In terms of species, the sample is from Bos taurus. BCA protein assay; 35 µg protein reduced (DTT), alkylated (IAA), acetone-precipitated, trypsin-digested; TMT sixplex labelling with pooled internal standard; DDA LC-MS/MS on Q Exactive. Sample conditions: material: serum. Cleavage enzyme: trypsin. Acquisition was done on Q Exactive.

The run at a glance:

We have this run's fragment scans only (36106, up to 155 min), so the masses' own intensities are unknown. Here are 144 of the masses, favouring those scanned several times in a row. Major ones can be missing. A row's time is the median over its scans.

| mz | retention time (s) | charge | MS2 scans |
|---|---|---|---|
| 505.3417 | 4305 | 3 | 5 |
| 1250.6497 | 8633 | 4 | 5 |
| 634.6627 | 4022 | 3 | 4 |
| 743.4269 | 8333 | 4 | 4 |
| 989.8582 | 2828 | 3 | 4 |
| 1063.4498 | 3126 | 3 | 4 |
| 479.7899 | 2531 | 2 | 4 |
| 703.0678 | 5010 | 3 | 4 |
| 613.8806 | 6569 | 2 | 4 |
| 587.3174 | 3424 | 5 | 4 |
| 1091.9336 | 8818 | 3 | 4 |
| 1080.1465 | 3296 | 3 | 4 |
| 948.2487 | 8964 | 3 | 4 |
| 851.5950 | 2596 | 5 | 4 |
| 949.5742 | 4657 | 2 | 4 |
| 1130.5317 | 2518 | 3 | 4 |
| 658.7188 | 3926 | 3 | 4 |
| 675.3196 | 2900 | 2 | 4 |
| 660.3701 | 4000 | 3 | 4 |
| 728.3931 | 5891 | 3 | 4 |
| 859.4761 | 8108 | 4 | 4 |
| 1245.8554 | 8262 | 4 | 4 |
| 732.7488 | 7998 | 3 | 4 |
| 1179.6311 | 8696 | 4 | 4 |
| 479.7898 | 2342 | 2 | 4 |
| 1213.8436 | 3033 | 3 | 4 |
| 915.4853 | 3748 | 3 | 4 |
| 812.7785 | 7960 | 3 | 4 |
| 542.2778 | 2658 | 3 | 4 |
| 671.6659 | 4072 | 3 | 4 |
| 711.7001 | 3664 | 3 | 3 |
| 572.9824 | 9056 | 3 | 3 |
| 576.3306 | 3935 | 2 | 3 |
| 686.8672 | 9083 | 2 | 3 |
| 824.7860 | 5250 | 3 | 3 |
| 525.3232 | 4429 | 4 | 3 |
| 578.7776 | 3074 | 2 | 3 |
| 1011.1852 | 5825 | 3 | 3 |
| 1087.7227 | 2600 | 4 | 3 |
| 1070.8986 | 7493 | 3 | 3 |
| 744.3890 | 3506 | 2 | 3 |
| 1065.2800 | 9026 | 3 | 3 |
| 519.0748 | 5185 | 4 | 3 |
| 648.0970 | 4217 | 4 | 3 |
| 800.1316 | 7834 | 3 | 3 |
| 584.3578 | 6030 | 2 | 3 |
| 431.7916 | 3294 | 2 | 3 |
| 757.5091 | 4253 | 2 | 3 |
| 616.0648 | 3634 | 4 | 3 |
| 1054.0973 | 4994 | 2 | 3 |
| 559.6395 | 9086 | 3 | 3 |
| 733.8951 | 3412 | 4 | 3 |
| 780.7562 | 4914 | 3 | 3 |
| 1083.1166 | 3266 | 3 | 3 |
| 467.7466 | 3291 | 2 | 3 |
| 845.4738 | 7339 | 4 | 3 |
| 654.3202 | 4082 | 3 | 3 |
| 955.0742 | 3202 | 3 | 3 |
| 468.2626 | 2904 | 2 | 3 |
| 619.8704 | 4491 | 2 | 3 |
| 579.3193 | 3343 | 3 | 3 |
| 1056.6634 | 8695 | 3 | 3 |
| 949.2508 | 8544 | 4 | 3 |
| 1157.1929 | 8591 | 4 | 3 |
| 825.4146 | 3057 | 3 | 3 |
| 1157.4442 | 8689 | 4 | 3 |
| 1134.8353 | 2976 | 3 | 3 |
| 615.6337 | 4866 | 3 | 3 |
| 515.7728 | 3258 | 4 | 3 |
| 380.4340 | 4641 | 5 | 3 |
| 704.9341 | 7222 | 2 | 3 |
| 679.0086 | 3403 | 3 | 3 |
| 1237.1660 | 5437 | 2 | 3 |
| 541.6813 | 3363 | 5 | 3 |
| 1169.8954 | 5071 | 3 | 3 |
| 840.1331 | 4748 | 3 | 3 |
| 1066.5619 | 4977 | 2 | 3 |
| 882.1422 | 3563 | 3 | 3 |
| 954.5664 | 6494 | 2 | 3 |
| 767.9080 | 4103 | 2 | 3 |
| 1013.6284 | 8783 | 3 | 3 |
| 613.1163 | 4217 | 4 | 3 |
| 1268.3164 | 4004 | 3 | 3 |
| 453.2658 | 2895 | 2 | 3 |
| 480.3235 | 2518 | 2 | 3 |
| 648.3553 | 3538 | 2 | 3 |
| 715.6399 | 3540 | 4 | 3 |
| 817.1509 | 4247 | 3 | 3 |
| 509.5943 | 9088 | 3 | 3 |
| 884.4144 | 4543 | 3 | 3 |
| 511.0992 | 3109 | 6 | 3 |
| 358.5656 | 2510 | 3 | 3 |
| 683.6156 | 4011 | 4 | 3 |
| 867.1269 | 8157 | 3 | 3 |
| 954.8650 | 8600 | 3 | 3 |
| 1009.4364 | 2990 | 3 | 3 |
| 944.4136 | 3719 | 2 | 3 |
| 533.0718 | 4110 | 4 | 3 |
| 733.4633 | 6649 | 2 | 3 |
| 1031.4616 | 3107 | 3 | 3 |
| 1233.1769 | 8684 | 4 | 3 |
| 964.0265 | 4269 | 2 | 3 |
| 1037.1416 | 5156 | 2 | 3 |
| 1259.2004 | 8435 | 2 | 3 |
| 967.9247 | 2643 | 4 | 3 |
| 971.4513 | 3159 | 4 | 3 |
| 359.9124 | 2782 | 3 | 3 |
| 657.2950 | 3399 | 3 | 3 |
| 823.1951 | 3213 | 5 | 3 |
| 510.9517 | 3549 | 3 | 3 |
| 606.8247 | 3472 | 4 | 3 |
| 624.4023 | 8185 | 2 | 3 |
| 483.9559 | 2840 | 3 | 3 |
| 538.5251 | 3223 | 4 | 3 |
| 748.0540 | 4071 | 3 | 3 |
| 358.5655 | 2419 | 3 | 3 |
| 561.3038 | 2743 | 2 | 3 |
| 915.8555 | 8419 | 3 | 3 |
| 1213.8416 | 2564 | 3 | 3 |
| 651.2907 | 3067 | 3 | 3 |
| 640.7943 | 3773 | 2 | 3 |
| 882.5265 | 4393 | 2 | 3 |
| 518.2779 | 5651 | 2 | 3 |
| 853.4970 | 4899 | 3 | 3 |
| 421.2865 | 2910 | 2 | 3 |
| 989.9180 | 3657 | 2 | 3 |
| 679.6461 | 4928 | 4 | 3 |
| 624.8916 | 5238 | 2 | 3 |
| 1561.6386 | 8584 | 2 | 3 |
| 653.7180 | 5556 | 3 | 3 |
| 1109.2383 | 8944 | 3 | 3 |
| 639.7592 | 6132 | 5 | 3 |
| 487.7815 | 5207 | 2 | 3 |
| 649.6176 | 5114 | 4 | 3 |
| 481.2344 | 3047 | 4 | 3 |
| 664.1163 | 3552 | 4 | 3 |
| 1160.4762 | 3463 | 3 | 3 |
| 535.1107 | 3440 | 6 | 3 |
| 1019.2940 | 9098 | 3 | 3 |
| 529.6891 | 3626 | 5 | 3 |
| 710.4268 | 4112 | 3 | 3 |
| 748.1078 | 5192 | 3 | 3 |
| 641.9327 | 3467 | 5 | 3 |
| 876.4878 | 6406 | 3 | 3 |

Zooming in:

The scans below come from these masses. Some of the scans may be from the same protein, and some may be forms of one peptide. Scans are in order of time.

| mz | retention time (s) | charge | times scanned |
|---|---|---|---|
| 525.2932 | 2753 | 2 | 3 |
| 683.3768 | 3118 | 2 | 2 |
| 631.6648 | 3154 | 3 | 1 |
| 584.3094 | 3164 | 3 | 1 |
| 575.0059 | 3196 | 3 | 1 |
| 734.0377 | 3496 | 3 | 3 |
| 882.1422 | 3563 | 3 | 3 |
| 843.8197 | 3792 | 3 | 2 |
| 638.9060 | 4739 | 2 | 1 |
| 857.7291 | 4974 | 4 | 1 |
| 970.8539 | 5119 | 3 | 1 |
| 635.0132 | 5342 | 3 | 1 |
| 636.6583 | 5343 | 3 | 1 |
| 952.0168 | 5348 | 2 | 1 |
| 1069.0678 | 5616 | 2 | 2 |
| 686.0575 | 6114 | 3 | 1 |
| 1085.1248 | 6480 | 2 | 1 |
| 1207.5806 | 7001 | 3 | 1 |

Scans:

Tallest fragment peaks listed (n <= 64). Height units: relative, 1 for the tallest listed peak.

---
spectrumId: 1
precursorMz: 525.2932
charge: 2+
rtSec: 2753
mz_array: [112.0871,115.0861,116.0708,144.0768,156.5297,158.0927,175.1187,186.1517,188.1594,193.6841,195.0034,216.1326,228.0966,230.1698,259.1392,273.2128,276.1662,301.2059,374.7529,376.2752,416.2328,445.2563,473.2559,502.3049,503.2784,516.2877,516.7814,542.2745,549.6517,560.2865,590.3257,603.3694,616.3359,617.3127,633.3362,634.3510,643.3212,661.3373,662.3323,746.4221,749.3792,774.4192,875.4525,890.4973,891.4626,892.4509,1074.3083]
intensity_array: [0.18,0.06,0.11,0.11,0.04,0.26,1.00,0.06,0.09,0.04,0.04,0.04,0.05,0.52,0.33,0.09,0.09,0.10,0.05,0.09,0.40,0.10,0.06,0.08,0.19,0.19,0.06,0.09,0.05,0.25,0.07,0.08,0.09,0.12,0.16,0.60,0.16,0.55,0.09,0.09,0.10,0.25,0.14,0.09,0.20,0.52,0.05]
Ion assignments: 112.0871 -> immonium R-17, 158.0927 -> y_1-17, 175.1187 -> y_1, 230.1698 -> whole tag, 259.1392 -> y_2-17, 273.2128 -> a_1, 276.1662 -> y_2, 301.2059 -> b_1, 416.2328 -> b_2, 445.2563 -> a_3, 473.2559 -> b_3, 516.2877 -> p-18^2, 516.7814 -> p-17^2, 542.2745 -> b_4-18, 560.2865 -> b_4, 616.3359 -> y_6-18, 633.3362 -> a_5, 634.3510 -> y_6, 643.3212 -> b_5-18, 661.3373 -> b_5, 746.4221 -> a_6, 749.3792 -> y_7, 774.4192 -> b_6
Match: [+229.1629]-ADGSTITR
Chance of being right: 99%
Other contenders: nothing close
From: IGL@ protein (IGL@, Q3T101)

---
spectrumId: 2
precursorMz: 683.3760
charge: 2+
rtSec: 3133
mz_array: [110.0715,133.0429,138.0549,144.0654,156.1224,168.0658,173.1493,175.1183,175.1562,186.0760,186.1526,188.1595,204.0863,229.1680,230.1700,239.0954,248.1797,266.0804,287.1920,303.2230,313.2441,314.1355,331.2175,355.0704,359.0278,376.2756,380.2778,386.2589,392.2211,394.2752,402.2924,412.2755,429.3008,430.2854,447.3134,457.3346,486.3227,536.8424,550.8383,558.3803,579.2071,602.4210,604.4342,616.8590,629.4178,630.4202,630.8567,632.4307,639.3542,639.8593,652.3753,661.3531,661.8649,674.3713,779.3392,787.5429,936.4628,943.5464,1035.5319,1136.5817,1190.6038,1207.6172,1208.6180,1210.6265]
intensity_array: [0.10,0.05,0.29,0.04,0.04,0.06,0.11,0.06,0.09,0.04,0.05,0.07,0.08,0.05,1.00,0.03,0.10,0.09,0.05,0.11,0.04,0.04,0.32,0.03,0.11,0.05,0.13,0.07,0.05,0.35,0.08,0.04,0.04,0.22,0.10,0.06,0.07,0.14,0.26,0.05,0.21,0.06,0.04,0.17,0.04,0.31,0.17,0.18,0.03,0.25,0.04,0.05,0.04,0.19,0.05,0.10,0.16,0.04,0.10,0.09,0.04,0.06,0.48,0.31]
Ion assignments: 133.0429 -> immonium C(cam), 230.1700 -> whole tag, 266.0804 -> y_2, 303.2230 -> a_1, 314.1355 -> int PSE, 331.2175 -> b_1, 402.2924 -> a_2, 412.2755 -> b_2-18, 430.2854 -> b_2, 486.3227 -> b_5^2, 550.8383 -> b_6^2, 579.2071 -> y_5, 630.8567 -> b_7^2, 674.3713 -> p-18^2, 787.5429 -> b_3, 936.4628 -> y_6, 1035.5319 -> y_7
Match: [+229.1629]-TVK[+229.1629]PSEC[+57.0215]S
Chance of being right: 85%
Other contenders: nothing close
From: IGL@ protein (IGL@, Q3T101)

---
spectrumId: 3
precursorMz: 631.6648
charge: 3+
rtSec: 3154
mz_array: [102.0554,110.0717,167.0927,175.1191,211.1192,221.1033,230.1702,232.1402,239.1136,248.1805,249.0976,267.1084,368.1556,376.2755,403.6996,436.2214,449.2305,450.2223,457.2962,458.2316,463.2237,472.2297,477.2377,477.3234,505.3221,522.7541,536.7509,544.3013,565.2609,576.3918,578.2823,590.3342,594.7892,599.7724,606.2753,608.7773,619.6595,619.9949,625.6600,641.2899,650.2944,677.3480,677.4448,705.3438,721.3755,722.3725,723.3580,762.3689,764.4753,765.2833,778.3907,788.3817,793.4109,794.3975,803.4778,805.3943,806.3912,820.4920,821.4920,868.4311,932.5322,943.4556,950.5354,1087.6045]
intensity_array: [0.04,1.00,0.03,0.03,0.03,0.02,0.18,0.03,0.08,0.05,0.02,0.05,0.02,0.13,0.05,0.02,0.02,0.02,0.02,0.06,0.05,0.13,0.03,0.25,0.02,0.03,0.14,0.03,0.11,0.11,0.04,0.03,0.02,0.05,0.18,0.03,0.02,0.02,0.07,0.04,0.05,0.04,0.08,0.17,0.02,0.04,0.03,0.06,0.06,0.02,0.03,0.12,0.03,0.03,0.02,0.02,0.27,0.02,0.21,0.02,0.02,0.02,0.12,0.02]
Ion assignments: 102.0554 -> immonium E, 110.0717 -> immonium H, 211.1192 -> int TH-28, 221.1033 -> int TH-18, 230.1702 -> whole tag, 239.1136 -> int TH, 249.0976 -> int HE-18, 267.1084 -> int HE, 368.1556 -> int THE, 376.2755 -> y_1, 463.2237 -> b_6-18^2, 472.2297 -> b_6^2, 477.2377 -> b_2, 477.3234 -> y_2, 536.7509 -> b_7^2, 544.3013 -> y_8^2, 565.2609 -> b_8^2, 576.3918 -> y_3, 578.2823 -> a_3, 599.7724 -> b_9-18^2, 606.2753 -> b_3, 608.7773 -> b_9^2, 625.6600 -> p-18^3, 650.2944 -> b_10-18^2, 677.3480 -> a_4, 677.4448 -> y_4, 705.3438 -> b_4, 764.4753 -> y_5, 788.3817 -> b_5-18, 803.4778 -> y_6-18, 806.3912 -> b_5, 821.4920 -> y_6, 932.5322 -> y_7-18, 943.4556 -> b_6, 950.5354 -> y_7, 1087.6045 -> y_8
Match: [+229.1629]-SC[+57.0215]EVTHEGSTVTK[+229.1629]
Chance of being right: 99%
Other contenders: nothing close
From: IGL@ protein (IGL@, Q3T101)

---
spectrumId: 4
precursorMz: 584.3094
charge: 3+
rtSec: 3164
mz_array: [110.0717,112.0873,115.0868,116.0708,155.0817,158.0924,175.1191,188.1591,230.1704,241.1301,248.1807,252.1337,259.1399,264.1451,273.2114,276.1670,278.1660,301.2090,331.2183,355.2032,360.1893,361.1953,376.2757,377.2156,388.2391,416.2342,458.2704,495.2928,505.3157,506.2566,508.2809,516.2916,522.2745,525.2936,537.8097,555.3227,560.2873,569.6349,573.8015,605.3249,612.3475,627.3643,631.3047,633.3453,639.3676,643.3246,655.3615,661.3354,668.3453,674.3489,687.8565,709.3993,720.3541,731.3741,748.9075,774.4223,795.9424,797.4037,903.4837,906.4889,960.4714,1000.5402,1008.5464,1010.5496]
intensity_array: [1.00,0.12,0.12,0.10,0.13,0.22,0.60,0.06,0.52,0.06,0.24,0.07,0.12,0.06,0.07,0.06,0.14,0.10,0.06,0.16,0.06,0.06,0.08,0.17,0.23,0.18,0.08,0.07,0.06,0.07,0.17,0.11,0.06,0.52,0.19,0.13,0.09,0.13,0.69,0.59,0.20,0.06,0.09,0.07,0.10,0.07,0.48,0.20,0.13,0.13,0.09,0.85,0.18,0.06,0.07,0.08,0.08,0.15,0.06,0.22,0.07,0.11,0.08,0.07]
Relative to scan 1, this peptide measures about 701.33 Da heavier. Recurring here: scan 1's b_1, b_2, b_4, b_5, b_6, y_1 and y_2.
Ion assignments: 112.0873 -> immonium R-17, 158.0924 -> y_1-17, 175.1191 -> y_1, 230.1704 -> whole tag, 259.1399 -> y_2-17, 273.2114 -> a_1, 276.1670 -> y_2, 301.2090 -> b_1, 360.1893 -> y_3-17, 377.2156 -> y_3, 388.2391 -> a_2, 416.2342 -> b_2, 506.2566 -> y_4, 516.2916 -> b_8^2, 560.2873 -> b_4, 573.8015 -> b_9^2, 605.3249 -> y_5, 633.3453 -> a_5, 643.3246 -> b_5-18, 661.3354 -> b_5, 668.3453 -> y_12^2, 687.8565 -> b_11^2, 720.3541 -> y_6, 774.4223 -> b_6, 960.4714 -> y_8-17
Match: [+229.1629]-ADGSTITRN[+0.9840]VETTR
Chance of being right: 99%
Other contenders: nothing close
From: IGL@ protein (IGL@, Q3T101)

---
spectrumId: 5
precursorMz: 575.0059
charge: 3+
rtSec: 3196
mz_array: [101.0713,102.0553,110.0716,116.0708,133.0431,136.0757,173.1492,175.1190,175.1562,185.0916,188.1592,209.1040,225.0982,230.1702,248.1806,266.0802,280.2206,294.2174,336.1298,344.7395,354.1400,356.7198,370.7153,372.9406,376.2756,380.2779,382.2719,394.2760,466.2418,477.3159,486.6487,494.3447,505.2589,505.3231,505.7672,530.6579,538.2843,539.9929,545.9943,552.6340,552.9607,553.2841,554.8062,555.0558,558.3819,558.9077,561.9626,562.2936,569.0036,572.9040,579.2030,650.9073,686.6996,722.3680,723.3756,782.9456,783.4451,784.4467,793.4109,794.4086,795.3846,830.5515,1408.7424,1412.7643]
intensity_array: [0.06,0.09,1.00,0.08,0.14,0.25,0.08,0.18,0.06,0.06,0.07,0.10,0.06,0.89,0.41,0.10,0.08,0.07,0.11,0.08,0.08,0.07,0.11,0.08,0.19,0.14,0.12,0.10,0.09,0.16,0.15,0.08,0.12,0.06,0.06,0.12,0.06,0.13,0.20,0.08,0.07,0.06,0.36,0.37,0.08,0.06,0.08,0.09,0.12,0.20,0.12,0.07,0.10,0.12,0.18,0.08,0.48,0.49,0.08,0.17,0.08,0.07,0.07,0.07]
Ion assignments: 102.0553 -> immonium E, 133.0431 -> immonium C(cam), 230.1702 -> whole tag, 266.0802 -> y_2, 294.2174 -> b_1^2, 344.7395 -> b_2^2, 394.2760 -> b_3^2, 569.0036 -> p-18^3, 572.9040 -> b_4^2, 579.2030 -> y_5
Match: [+229.1629]-K[+229.1629]TVK[+229.1629]PSEC[+57.0215]S
Chance of being right: 50%
Other contenders: nothing close
From: IGL@ protein (IGL@, Q3T101), if the peptide is right

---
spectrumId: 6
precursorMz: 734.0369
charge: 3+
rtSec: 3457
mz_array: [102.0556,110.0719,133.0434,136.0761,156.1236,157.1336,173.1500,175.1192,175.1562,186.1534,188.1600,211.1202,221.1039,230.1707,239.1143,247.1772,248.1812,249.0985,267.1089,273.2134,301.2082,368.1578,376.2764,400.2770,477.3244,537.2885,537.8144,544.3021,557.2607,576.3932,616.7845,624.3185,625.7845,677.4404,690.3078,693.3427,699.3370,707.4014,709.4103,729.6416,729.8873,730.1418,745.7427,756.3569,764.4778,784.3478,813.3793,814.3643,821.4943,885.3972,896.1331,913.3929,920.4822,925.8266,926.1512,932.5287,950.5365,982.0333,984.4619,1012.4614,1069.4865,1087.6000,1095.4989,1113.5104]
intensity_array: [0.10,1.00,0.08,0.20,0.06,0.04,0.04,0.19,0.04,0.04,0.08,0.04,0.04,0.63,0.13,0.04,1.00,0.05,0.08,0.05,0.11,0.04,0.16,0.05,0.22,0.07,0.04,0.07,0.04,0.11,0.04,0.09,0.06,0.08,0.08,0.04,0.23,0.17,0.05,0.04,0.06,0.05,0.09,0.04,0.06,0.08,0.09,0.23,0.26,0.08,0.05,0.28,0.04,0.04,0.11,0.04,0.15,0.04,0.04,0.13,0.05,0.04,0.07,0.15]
Relative to scan 3, this peptide measures about 307.12 Da heavier. Recurring here: that scan's y_2, y_3, y_4, y_5, y_6, y_7, y_8 and y_8^2. Shifted by that mass, divided by the ion's charge: that scan's b_2 to 784.3478 (b_5 here), b_3 to 913.3929 (b_6 here), b_4 to 1012.4614 (b_7 here), b_5 to 1113.5104 (b_8 here), b_6^2 to 625.7845 (b_9^2 here).
Ion assignments: 102.0556 -> immonium E, 110.0719 -> immonium H, 133.0434 -> immonium C(cam), 136.0761 -> immonium Y, 211.1202 -> int TH-28, 221.1039 -> int TH-18, 230.1707 -> whole tag, 239.1143 -> int TH, 249.0985 -> int HE-18, 267.1089 -> int HE, 368.1578 -> int THE, 376.2764 -> y_1, 477.3244 -> y_2, 537.2885 -> b_3, 544.3021 -> y_8^2, 576.3932 -> y_3, 616.7845 -> b_9-18^2, 624.3185 -> b_4, 625.7845 -> b_9^2, 677.4404 -> y_4, 690.3078 -> b_10^2, 756.3569 -> a_5, 764.4778 -> y_5, 784.3478 -> b_5, 821.4943 -> y_6, 885.3972 -> a_6, 913.3929 -> b_6, 932.5287 -> y_7-18, 950.5365 -> y_7, 984.4619 -> a_7, 1012.4614 -> b_7, 1087.6000 -> y_8, 1095.4989 -> b_8-18, 1113.5104 -> b_8
Match: [+229.1629]-GSYSC[+57.0215]EVTHEGSTVTK[+229.1629]
Chance of being right: 99%
Other contenders: nothing close
From: IGL@ protein (IGL@, Q3T101)

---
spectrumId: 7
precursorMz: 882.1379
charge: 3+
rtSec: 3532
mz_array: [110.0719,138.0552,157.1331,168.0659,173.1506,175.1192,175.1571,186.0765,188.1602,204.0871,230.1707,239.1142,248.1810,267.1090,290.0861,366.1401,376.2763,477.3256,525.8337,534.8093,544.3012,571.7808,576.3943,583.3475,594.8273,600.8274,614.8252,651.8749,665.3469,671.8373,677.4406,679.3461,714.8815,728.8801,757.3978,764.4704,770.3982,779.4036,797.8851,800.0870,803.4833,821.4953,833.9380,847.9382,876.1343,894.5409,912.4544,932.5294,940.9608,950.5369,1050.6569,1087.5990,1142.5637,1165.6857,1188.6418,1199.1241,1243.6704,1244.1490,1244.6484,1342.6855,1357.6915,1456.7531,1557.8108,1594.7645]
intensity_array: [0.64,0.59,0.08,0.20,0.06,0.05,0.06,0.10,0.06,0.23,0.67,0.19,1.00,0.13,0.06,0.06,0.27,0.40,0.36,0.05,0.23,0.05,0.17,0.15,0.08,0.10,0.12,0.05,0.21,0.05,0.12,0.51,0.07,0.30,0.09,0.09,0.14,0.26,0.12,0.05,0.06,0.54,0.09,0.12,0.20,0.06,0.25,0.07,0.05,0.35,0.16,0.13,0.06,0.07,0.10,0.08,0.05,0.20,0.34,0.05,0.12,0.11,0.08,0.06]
Against scan 6, the neutral mass is about 444.30 Da heavier. Shared peaks include that scan's y_2, y_3, y_4, y_5, y_6, y_7, y_8 and y_8^2. Moved by the same mass, divided by the ion's charge: that scan's b_6 to 1357.6915 (b_8 here), b_7 to 1456.7531 (b_9 here), b_8 to 1557.8108 (b_10 here), b_9^2 to 847.9382 (b_11^2 here), b_10^2 to 912.4544 (b_12^2 here).
Ion assignments: 110.0719 -> immonium H, 230.1707 -> whole tag, 239.1142 -> int TH, 267.1090 -> int HE, 376.2763 -> y_1, 477.3256 -> y_2, 534.8093 -> b_6^2, 544.3012 -> y_8^2, 576.3943 -> y_3, 594.8273 -> y_9^2, 614.8252 -> b_7^2, 677.4406 -> y_4, 679.3461 -> b_8^2, 728.8801 -> b_9^2, 764.4704 -> y_5, 770.3982 -> b_10-18^2, 779.4036 -> b_10^2, 803.4833 -> y_6-18, 821.4953 -> y_6, 847.9382 -> b_11^2, 876.1343 -> p-18^3, 912.4544 -> b_12^2, 932.5294 -> y_7-18, 940.9608 -> b_13^2, 950.5369 -> y_7, 1087.5990 -> y_8, 1188.6418 -> y_9, 1357.6915 -> b_8, 1456.7531 -> b_9, 1557.8108 -> b_10
Match: [+229.1629]-SK[+229.1629]GSYSC[+57.0215]EVTHEGSTVTK[+229.1629]
Chance of being right: 99%
Other contenders: nothing close
From: IGL@ protein (IGL@, Q3T101)

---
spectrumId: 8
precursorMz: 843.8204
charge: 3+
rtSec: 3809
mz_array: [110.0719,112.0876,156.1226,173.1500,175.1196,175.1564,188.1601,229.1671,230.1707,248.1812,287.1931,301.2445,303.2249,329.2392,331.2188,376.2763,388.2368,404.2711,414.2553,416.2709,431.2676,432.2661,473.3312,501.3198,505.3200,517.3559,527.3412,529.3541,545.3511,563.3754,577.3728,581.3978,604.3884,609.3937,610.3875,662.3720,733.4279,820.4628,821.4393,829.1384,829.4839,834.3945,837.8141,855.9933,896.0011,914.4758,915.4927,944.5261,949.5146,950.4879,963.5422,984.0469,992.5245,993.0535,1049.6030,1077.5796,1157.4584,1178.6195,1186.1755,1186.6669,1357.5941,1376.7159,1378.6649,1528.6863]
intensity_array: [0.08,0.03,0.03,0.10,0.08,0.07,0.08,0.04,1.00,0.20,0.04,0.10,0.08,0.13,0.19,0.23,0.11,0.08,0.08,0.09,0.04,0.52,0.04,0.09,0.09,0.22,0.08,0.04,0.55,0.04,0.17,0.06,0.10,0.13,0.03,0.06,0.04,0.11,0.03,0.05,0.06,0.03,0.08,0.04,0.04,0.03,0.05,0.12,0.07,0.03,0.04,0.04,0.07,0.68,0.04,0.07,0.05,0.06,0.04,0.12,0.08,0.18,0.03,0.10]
Ion assignments: 230.1707 -> whole tag, 303.2249 -> a_1, 331.2188 -> b_1, 376.2763 -> y_1, 404.2711 -> a_2, 414.2553 -> b_2-18, 432.2661 -> b_2, 505.3200 -> y_2, 517.3559 -> a_3, 527.3412 -> b_3-18, 545.3511 -> b_3, 577.3728 -> b_7^2, 604.3884 -> y_3, 609.3937 -> int PPGK[+229.1629], 662.3720 -> y_14^3, 733.4279 -> y_4, 820.4628 -> y_5, 837.8141 -> p-18^3, 896.0011 -> y_12^2, 944.5261 -> y_13^2, 949.5146 -> y_6, 963.5422 -> b_14^2, 984.0469 -> y_14-18^2, 993.0535 -> y_14^2, 1049.6030 -> y_15^2, 1178.6195 -> y_8, 1376.7159 -> y_10
Match: [+229.1629]-TTIPPGK[+229.1629]PTTQESEVEK[+229.1629]
Chance of being right: 99%
Other contenders: nothing close
From: Ig-like domain-containing protein (A0A3Q1LPG0)

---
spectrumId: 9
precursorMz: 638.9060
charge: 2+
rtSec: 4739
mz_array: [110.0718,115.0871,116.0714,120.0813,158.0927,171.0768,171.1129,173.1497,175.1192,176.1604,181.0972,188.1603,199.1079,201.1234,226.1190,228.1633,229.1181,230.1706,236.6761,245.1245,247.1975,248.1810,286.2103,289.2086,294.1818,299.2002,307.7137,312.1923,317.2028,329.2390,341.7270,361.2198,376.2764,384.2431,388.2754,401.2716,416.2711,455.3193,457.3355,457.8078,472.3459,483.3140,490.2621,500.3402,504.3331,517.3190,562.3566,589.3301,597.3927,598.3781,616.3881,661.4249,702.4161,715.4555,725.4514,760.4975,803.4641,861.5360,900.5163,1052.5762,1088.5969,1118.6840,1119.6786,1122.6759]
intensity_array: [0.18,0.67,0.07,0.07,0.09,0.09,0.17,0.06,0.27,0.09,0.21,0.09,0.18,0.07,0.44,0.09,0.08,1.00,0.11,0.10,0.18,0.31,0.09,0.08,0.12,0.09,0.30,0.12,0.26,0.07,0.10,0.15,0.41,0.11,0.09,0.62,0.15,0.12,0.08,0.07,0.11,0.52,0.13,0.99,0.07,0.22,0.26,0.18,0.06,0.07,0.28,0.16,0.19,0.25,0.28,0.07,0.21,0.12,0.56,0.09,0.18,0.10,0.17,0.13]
Ion assignments: 230.1706 -> whole tag, 289.2086 -> a_1, 317.2028 -> b_1, 376.2764 -> y_1, 388.2754 -> a_2, 416.2711 -> b_2, 517.3190 -> b_3, 562.3566 -> y_2, 598.3781 -> b_4-18, 616.3881 -> b_4, 661.4249 -> y_3, 715.4555 -> b_5, 760.4975 -> y_4, 861.5360 -> y_5
Match: [+229.1629]-SVTVVWK[+229.1629]
Chance of being right: 99%
Other contenders: nothing close
From: IGL@ protein (IGL@, Q3T101)

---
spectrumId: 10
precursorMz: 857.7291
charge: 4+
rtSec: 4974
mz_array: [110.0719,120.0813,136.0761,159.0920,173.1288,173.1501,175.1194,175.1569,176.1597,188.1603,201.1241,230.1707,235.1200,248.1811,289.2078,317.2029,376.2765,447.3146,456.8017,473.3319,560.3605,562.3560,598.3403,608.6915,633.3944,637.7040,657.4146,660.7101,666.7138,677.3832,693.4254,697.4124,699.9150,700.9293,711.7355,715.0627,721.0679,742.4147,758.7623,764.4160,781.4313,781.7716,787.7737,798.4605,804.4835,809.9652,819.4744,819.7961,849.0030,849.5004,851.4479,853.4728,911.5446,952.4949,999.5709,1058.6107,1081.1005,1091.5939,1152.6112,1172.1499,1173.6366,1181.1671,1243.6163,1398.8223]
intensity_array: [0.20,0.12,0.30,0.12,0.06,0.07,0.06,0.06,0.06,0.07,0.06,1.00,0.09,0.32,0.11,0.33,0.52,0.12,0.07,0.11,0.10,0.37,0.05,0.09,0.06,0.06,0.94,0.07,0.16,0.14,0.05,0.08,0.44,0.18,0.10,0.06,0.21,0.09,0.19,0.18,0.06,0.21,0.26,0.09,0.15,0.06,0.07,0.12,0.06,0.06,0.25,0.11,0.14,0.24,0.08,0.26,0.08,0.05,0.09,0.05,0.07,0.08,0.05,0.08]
Ion assignments: 136.0761 -> immonium Y, 159.0920 -> immonium W, 230.1707 -> whole tag, 376.2765 -> y_1, 562.3560 -> y_2, 608.6915 -> b_11^3, 637.7040 -> b_12^3, 666.7138 -> b_13^3, 677.3832 -> y_3, 721.0679 -> b_14^3, 758.7623 -> b_15^3, 764.4160 -> y_4, 787.7737 -> b_16^3, 851.4479 -> y_5, 952.4949 -> y_6, 999.5709 -> b_13^2, 1081.1005 -> b_14^2, 1152.6112 -> y_8, 1172.1499 -> b_16-18^2, 1181.1671 -> b_16^2
Match: [+229.1629]-ASK[+229.1629]QSNSK[+229.1629]YAASSYLSLTSSDWK[+229.1629] selected as M+2
Chance of being right: 98%
Other contenders: nothing close
From: IGL@ protein (IGL@, Q3T101)

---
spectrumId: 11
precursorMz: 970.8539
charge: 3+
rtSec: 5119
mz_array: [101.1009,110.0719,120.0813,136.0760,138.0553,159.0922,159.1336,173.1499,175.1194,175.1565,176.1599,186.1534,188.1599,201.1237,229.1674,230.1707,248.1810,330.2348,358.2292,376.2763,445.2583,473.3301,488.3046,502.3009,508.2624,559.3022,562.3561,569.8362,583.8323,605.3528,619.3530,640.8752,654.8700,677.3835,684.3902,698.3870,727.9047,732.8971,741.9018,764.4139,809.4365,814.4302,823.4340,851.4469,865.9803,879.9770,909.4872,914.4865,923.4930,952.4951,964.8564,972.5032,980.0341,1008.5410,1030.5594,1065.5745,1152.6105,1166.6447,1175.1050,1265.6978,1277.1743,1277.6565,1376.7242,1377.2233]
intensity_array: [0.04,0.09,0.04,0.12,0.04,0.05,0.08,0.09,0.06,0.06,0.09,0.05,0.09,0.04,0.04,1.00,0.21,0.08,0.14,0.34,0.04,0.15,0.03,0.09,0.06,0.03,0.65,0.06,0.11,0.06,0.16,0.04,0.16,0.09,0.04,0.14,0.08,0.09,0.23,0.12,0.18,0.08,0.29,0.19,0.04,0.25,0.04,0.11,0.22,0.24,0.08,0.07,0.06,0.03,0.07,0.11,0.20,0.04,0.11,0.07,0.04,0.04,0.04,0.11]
Ion assignments: 136.0760 -> immonium Y, 159.0922 -> immonium W, 201.1237 -> int LS, 230.1707 -> whole tag, 330.2348 -> a_1, 358.2292 -> b_1, 376.2763 -> y_1, 445.2583 -> b_2, 502.3009 -> b_5^2, 559.3022 -> b_3, 562.3561 -> y_2, 583.8323 -> b_6^2, 619.3530 -> b_7^2, 654.8700 -> b_8^2, 677.3835 -> y_3, 698.3870 -> b_9^2, 732.8971 -> b_10-18^2, 741.9018 -> b_10^2, 764.4139 -> y_4, 814.4302 -> b_11-18^2, 823.4340 -> b_11^2, 851.4469 -> y_5, 879.9770 -> b_12^2, 914.4865 -> b_13-18^2, 923.4930 -> b_13^2, 952.4951 -> y_6, 964.8564 -> p-18^3, 980.0341 -> b_14^2, 1030.5594 -> b_15^2, 1065.5745 -> y_7, 1152.6105 -> y_8, 1175.1050 -> b_18^2, 1265.6978 -> y_9, 1277.1743 -> y_19^2
Match: [+229.1629]-QSNSK[+229.1629]YAASSYLSLTSSDWK[+229.1629]
Chance of being right: 99%
Other contenders: nothing close
From: IGL@ protein (IGL@, Q3T101)

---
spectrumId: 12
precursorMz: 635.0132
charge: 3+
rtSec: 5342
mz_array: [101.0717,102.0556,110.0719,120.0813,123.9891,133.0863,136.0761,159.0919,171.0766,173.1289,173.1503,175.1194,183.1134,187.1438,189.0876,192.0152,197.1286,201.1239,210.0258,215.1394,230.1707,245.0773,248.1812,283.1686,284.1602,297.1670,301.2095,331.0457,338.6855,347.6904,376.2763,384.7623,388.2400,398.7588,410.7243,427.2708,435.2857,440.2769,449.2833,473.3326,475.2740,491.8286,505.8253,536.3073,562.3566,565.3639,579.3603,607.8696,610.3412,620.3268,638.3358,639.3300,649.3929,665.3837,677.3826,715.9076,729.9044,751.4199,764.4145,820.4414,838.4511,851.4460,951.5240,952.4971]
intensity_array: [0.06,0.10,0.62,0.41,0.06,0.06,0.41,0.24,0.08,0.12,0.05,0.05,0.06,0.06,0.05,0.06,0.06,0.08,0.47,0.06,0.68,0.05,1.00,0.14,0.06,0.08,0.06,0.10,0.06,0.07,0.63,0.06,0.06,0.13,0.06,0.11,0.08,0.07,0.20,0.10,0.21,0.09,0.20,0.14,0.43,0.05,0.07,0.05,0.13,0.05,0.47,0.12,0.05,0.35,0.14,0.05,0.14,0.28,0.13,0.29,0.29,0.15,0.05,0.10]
Relative to scan 11, the neutral mass is about 1007.52 Da lighter. Shared peaks include scan 11's y_1, y_2, y_3, y_4, y_5 and y_6.
Ion assignments: 136.0761 -> immonium Y, 159.0919 -> immonium W, 230.1707 -> whole tag, 301.2095 -> b_1, 376.2763 -> y_1, 388.2400 -> b_2, 475.2740 -> b_3, 562.3566 -> y_2, 610.3412 -> a_4, 620.3268 -> b_4-18, 638.3358 -> b_4, 677.3826 -> y_3, 751.4199 -> b_5, 764.4145 -> y_4, 820.4414 -> b_6-18, 838.4511 -> b_6, 851.4460 -> y_5, 952.4971 -> y_6
Match: [+229.1629]-ASSYLSLTSSDWK[+229.1629]
Chance of being right: 99%
Other contenders: nothing close
From: IGL@ protein (IGL@, Q3T101)

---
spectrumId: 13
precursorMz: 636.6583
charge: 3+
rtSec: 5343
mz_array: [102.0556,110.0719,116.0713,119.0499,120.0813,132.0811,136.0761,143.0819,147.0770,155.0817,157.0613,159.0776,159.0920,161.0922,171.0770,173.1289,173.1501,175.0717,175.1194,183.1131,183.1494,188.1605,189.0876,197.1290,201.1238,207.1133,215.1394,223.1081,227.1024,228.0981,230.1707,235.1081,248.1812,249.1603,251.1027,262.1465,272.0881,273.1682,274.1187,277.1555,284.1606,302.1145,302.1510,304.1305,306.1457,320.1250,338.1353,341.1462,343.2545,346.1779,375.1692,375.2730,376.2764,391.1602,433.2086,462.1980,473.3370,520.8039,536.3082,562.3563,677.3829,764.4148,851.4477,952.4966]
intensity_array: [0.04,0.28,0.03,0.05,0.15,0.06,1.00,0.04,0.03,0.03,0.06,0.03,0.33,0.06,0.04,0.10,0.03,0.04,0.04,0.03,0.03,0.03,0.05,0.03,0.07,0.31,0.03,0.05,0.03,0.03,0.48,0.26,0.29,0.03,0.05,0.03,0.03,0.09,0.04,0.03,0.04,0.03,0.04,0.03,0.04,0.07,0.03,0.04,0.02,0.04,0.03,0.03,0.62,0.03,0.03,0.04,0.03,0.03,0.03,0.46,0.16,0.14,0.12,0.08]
Relative to scan 12, this peptide measures about 4.94 Da heavier. Shared peaks include scan 12's y_1, y_2, y_3, y_4, y_5 and y_6. Shifted by that mass: scan 12's b_1 to 306.1457 (b_3 here).
Ion assignments: 136.0761 -> immonium Y, 143.0819 -> int AA, 147.0770 -> int SS-28, 157.0613 -> int SS-18, 159.0776 -> int AS, 159.0920 -> immonium W, 161.0922 -> int TS-28, 171.0770 -> int TS-18, 173.1289 -> int LS-28, 175.0717 -> int SS, 183.1131 -> int LS-18, 189.0876 -> int TS, 197.1290 -> int LT-18, 201.1238 -> int LS, 207.1133 -> a_2, 215.1394 -> int LT, 223.1081 -> int SY-28, 230.1707 -> whole tag, 235.1081 -> b_2, 249.1603 -> int YL-28, 251.1027 -> int SY, 273.1682 -> y_2-17^2, 274.1187 -> int DW-28, 277.1555 -> int YL, 302.1145 -> int DW, 306.1457 -> b_3, 320.1250 -> int SSY-18, 338.1353 -> int SSY, 375.1692 -> b_4-18, 376.2764 -> y_1, 462.1980 -> b_5-18, 562.3563 -> y_2, 677.3829 -> y_3, 764.4148 -> y_4, 851.4477 -> y_5, 952.4966 -> y_6
Match: YAASSYLSLTSSDWK[+229.1629]
Chance of being right: 99%
Other contenders: nothing close
From: IGL@ protein (IGL@, Q3T101)

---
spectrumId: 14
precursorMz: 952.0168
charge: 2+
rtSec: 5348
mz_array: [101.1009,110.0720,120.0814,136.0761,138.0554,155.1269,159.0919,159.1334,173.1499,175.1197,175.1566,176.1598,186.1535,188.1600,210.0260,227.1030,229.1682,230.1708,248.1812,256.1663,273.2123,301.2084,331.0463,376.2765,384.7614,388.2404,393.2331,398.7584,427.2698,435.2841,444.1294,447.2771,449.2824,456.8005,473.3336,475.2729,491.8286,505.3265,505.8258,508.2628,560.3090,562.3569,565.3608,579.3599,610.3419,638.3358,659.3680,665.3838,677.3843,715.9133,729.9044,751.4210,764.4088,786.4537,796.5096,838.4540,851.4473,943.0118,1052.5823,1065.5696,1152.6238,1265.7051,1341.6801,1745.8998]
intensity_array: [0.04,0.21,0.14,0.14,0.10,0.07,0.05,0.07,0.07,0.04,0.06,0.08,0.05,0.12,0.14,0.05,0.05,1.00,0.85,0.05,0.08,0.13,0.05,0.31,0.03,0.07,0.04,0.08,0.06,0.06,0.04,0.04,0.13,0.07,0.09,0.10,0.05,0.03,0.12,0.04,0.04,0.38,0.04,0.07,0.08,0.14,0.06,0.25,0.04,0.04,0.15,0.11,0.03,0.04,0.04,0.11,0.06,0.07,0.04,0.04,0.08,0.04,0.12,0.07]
Same neutral mass as scan 12, in a different charge state and at about the same time. Shared peaks include that scan's b_4, b_5, b_6, y_1, y_2, y_3, y_4 and y_5.
Ion assignments: 136.0761 -> immonium Y, 159.0919 -> immonium W, 230.1708 -> whole tag, 273.2123 -> a_1, 301.2084 -> b_1, 376.2765 -> y_1, 388.2404 -> b_2, 447.2771 -> a_3, 475.2729 -> b_3, 562.3569 -> y_2, 610.3419 -> a_4, 638.3358 -> b_4, 659.3680 -> y_3-18, 677.3843 -> y_3, 751.4210 -> b_5, 764.4088 -> y_4, 838.4540 -> b_6, 851.4473 -> y_5, 943.0118 -> p-18^2, 1052.5823 -> b_8, 1152.6238 -> y_8, 1265.7051 -> y_9, 1341.6801 -> b_11
Match: [+229.1629]-ASSYLSLTSSDWK[+229.1629]
Chance of being right: 99%
Other contenders: nothing close
From: IGL@ protein (IGL@, Q3T101)

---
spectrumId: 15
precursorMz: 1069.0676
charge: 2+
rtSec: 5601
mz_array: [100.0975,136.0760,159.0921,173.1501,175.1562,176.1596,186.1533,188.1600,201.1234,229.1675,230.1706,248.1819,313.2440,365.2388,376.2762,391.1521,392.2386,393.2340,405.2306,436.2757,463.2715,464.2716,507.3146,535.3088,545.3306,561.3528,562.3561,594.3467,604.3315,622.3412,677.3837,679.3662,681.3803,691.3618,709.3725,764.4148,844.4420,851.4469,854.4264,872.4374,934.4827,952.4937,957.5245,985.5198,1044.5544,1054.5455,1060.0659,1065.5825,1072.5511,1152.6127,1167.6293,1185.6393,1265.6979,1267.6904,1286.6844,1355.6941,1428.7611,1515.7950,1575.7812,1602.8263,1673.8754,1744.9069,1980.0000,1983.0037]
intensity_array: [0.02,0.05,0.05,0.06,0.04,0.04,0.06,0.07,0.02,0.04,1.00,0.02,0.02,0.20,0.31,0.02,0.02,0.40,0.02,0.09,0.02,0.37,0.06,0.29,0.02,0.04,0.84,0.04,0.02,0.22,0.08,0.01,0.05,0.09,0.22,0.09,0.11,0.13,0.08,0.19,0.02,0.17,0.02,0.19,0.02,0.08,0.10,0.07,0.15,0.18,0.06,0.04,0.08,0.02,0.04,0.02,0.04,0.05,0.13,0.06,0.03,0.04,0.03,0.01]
Relative to scan 13, this peptide measures about 229.17 Da heavier. Recurring here: that scan's y_1, y_2, y_3, y_4, y_5 and y_6. Moved by the same mass: that scan's b_2 to 464.2716, b_3 to 535.3088.
Ion assignments: 136.0760 -> immonium Y, 159.0921 -> immonium W, 201.1234 -> int LS, 230.1706 -> whole tag, 365.2388 -> a_1, 376.2762 -> y_1, 393.2340 -> b_1, 436.2757 -> a_2, 464.2716 -> b_2, 507.3146 -> a_3, 535.3088 -> b_3, 545.3306 -> y_2-17, 562.3561 -> y_2, 594.3467 -> a_4, 604.3315 -> b_4-18, 622.3412 -> b_4, 677.3837 -> y_3, 681.3803 -> a_5, 691.3618 -> b_5-18, 709.3725 -> b_5, 764.4148 -> y_4, 844.4420 -> a_6, 851.4469 -> y_5, 854.4264 -> b_6-18, 872.4374 -> b_6, 934.4827 -> y_6-18, 952.4937 -> y_6, 957.5245 -> a_7, 985.5198 -> b_7, 1044.5544 -> a_8, 1054.5455 -> b_8-18, 1060.0659 -> p-18^2, 1065.5825 -> y_7, 1072.5511 -> b_8, 1152.6127 -> y_8, 1167.6293 -> b_9-18, 1185.6393 -> b_9, 1265.6979 -> y_9, 1286.6844 -> b_10, 1428.7611 -> y_10, 1515.7950 -> y_11, 1575.7812 -> b_13, 1602.8263 -> y_12, 1673.8754 -> y_13, 1744.9069 -> y_14
Match: [+229.1629]-YAASSYLSLTSSDWK[+229.1629]
Chance of being right: 99%
Other contenders: nothing close
From: IGL@ protein (IGL@, Q3T101)

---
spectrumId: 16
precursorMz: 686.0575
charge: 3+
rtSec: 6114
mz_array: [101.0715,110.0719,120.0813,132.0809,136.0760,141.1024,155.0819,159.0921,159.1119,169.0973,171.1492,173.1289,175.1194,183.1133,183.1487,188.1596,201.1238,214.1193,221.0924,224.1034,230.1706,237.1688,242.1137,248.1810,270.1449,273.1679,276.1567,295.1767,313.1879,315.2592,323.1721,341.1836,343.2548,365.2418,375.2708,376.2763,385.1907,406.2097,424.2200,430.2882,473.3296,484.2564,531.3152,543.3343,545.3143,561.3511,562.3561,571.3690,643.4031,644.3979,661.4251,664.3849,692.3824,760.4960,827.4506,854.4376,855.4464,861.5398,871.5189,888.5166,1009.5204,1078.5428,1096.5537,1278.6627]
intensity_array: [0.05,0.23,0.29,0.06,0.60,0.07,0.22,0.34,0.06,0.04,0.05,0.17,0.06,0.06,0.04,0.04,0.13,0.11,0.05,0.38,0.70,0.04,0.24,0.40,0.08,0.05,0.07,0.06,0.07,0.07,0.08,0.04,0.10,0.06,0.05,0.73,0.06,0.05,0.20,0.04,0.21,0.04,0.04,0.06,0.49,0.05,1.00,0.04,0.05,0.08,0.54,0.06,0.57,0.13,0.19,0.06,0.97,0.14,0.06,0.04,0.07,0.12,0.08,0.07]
Relative to scan 9, the neutral mass is about 779.35 Da heavier. Recurring here: that scan's y_1, y_2, y_3, y_4 and y_5. Moved by the same mass: that scan's b_1 to 1096.5537 (b_8 here).
Ion assignments: 120.0813 -> immonium F, 136.0760 -> immonium Y, 155.0819 -> int PG, 159.0921 -> immonium W, 173.1289 -> int VT-28, 183.1133 -> int VT-18, 201.1238 -> int VT, 224.1034 -> int PGS-18, 230.1706 -> whole tag, 242.1137 -> int PGS, 273.1679 -> y_2-17^2, 315.2592 -> a_1, 341.1836 -> int PGSV, 343.2548 -> b_1, 376.2763 -> y_1, 430.2882 -> b_2, 545.3143 -> b_3, 562.3561 -> y_2, 644.3979 -> y_3-17, 661.4251 -> y_3, 664.3849 -> a_4, 692.3824 -> b_4, 760.4960 -> y_4, 827.4506 -> a_5, 855.4464 -> b_5, 861.5398 -> y_5, 1009.5204 -> b_7, 1078.5428 -> b_8-18, 1096.5537 -> b_8, 1278.6627 -> b_10-18
Match: [+229.1629]-ISDFYPGSVTVVWK[+229.1629]
Chance of being right: 99%
Other contenders: nothing close
From: IGL@ protein (IGL@, Q3T101)

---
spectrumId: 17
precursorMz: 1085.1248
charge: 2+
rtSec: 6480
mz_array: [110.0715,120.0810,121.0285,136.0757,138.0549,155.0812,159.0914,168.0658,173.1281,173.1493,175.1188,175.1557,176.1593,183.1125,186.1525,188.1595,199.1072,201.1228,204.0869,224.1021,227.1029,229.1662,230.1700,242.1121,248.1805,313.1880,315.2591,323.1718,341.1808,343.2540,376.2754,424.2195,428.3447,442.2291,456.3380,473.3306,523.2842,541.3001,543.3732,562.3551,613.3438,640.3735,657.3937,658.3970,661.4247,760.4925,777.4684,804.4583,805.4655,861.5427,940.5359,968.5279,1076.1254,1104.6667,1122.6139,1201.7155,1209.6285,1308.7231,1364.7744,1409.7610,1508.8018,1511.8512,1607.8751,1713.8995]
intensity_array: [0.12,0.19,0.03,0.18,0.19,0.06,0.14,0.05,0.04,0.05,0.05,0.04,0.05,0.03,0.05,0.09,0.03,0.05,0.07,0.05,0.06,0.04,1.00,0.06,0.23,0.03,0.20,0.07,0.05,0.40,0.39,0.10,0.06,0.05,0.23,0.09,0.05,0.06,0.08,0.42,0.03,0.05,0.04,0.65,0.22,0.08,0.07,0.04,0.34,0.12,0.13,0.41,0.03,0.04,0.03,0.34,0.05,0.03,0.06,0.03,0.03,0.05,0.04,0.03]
Compared with scan 16, this peptide measures about 113.08 Da heavier. Recurring here: that scan's b_1, y_1, y_2, y_3, y_4 and y_5. Moved by the same mass: that scan's b_2 to 543.3732 (b_3 here), b_3 to 658.3970 (b_4 here), b_4 to 805.4655 (b_5 here), b_5 to 968.5279 (b_6 here), b_7 to 1122.6139 (b_8 here).
Ion assignments: 120.0810 -> immonium F, 136.0757 -> immonium Y, 155.0812 -> int PG, 159.0914 -> immonium W, 173.1281 -> int IS-28, 183.1125 -> int IS-18, 201.1228 -> int IS, 224.1021 -> int PGS-18, 230.1700 -> whole tag, 242.1121 -> int PGS, 315.2591 -> a_1, 341.1808 -> int PGSV, 343.2540 -> b_1, 376.2754 -> y_1, 428.3447 -> a_2, 442.2291 -> int PGSVT, 456.3380 -> b_2, 541.3001 -> int PGSVTV, 543.3732 -> b_3, 562.3551 -> y_2, 658.3970 -> b_4, 661.4247 -> y_3, 760.4925 -> y_4, 777.4684 -> a_5, 805.4655 -> b_5, 861.5427 -> y_5, 940.5359 -> a_6, 968.5279 -> b_6, 1076.1254 -> p-18^2, 1104.6667 -> y_8, 1122.6139 -> b_8, 1201.7155 -> y_9, 1209.6285 -> b_9, 1308.7231 -> b_10, 1364.7744 -> y_10, 1409.7610 -> b_11, 1508.8018 -> b_12, 1511.8512 -> y_11, 1607.8751 -> b_13, 1713.8995 -> y_13
Match: [+229.1629]-LISDFYPGSVTVVWK[+229.1629]
Chance of being right: 99%
Other contenders: nothing close
From: IGL@ protein (IGL@, Q3T101)

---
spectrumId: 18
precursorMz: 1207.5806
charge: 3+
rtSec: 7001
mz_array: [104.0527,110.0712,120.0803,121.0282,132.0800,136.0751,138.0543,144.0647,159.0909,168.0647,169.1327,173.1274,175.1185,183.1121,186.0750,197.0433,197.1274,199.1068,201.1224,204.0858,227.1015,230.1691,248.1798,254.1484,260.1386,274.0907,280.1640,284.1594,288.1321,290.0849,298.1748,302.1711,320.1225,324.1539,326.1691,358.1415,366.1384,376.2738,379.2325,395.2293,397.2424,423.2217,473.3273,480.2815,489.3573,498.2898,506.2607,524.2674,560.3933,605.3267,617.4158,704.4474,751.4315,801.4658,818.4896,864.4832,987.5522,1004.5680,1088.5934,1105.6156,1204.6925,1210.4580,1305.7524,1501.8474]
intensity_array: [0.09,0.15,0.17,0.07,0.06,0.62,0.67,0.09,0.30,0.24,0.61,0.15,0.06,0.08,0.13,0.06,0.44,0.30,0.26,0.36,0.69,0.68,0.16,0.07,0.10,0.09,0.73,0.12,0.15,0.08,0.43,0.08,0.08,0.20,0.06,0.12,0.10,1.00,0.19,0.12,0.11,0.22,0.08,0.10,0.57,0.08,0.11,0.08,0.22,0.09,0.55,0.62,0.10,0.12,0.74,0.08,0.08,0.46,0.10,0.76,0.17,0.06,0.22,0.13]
Ion assignments: -
Match: no peptide assigned

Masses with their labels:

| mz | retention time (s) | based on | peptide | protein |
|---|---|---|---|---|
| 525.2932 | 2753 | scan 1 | [+229.1629]-ADGSTITR | IGL@ |
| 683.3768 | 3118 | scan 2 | [+229.1629]-TVK[+229.1629]PSEC[+57.0215]S | IGL@ |
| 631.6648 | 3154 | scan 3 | [+229.1629]-SC[+57.0215]EVTHEGSTVTK[+229.1629] | IGL@ |
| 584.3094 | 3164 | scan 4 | [+229.1629]-ADGSTITRN[+0.9840]VETTR | IGL@ |
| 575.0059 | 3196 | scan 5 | [+229.1629]-K[+229.1629]TVK[+229.1629]PSEC[+57.0215]S (uncertain) | IGL@, if the peptide is right |
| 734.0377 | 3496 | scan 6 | [+229.1629]-GSYSC[+57.0215]EVTHEGSTVTK[+229.1629] | IGL@ |
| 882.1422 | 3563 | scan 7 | [+229.1629]-SK[+229.1629]GSYSC[+57.0215]EVTHEGSTVTK[+229.1629] | IGL@ |
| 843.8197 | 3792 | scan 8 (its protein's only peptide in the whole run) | [+229.1629]-TTIPPGK[+229.1629]PTTQESEVEK[+229.1629] | Ig-like domain-containing protein (A0A3Q1LPG0) (rests on one peptide) |
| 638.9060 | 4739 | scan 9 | [+229.1629]-SVTVVWK[+229.1629] | IGL@ |
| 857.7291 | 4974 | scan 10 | [+229.1629]-ASK[+229.1629]QSNSK[+229.1629]YAASSYLSLTSSDWK[+229.1629] selected as M+2 | IGL@ |
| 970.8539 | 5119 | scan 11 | [+229.1629]-QSNSK[+229.1629]YAASSYLSLTSSDWK[+229.1629] | IGL@ |
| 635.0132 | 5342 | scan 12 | [+229.1629]-ASSYLSLTSSDWK[+229.1629] | IGL@ |
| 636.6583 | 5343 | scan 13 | YAASSYLSLTSSDWK[+229.1629] | IGL@ |
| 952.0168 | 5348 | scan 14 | [+229.1629]-ASSYLSLTSSDWK[+229.1629] | IGL@ |
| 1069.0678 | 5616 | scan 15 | [+229.1629]-YAASSYLSLTSSDWK[+229.1629] | IGL@ |
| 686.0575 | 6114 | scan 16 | [+229.1629]-ISDFYPGSVTVVWK[+229.1629] | IGL@ |
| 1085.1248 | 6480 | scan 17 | [+229.1629]-LISDFYPGSVTVVWK[+229.1629] | IGL@ |
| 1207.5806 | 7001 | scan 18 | unknown | - |

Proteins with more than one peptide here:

- Scans 1, 2, 3, 4, 6, 7, 9, 10, 11, 12, 13, 14, 15, 16 and 17: 13 peptides of IGL@ protein (IGL@, Q3T101). These scans cover residues 158-235 of its 235 residues. Scan 5 may belong here too.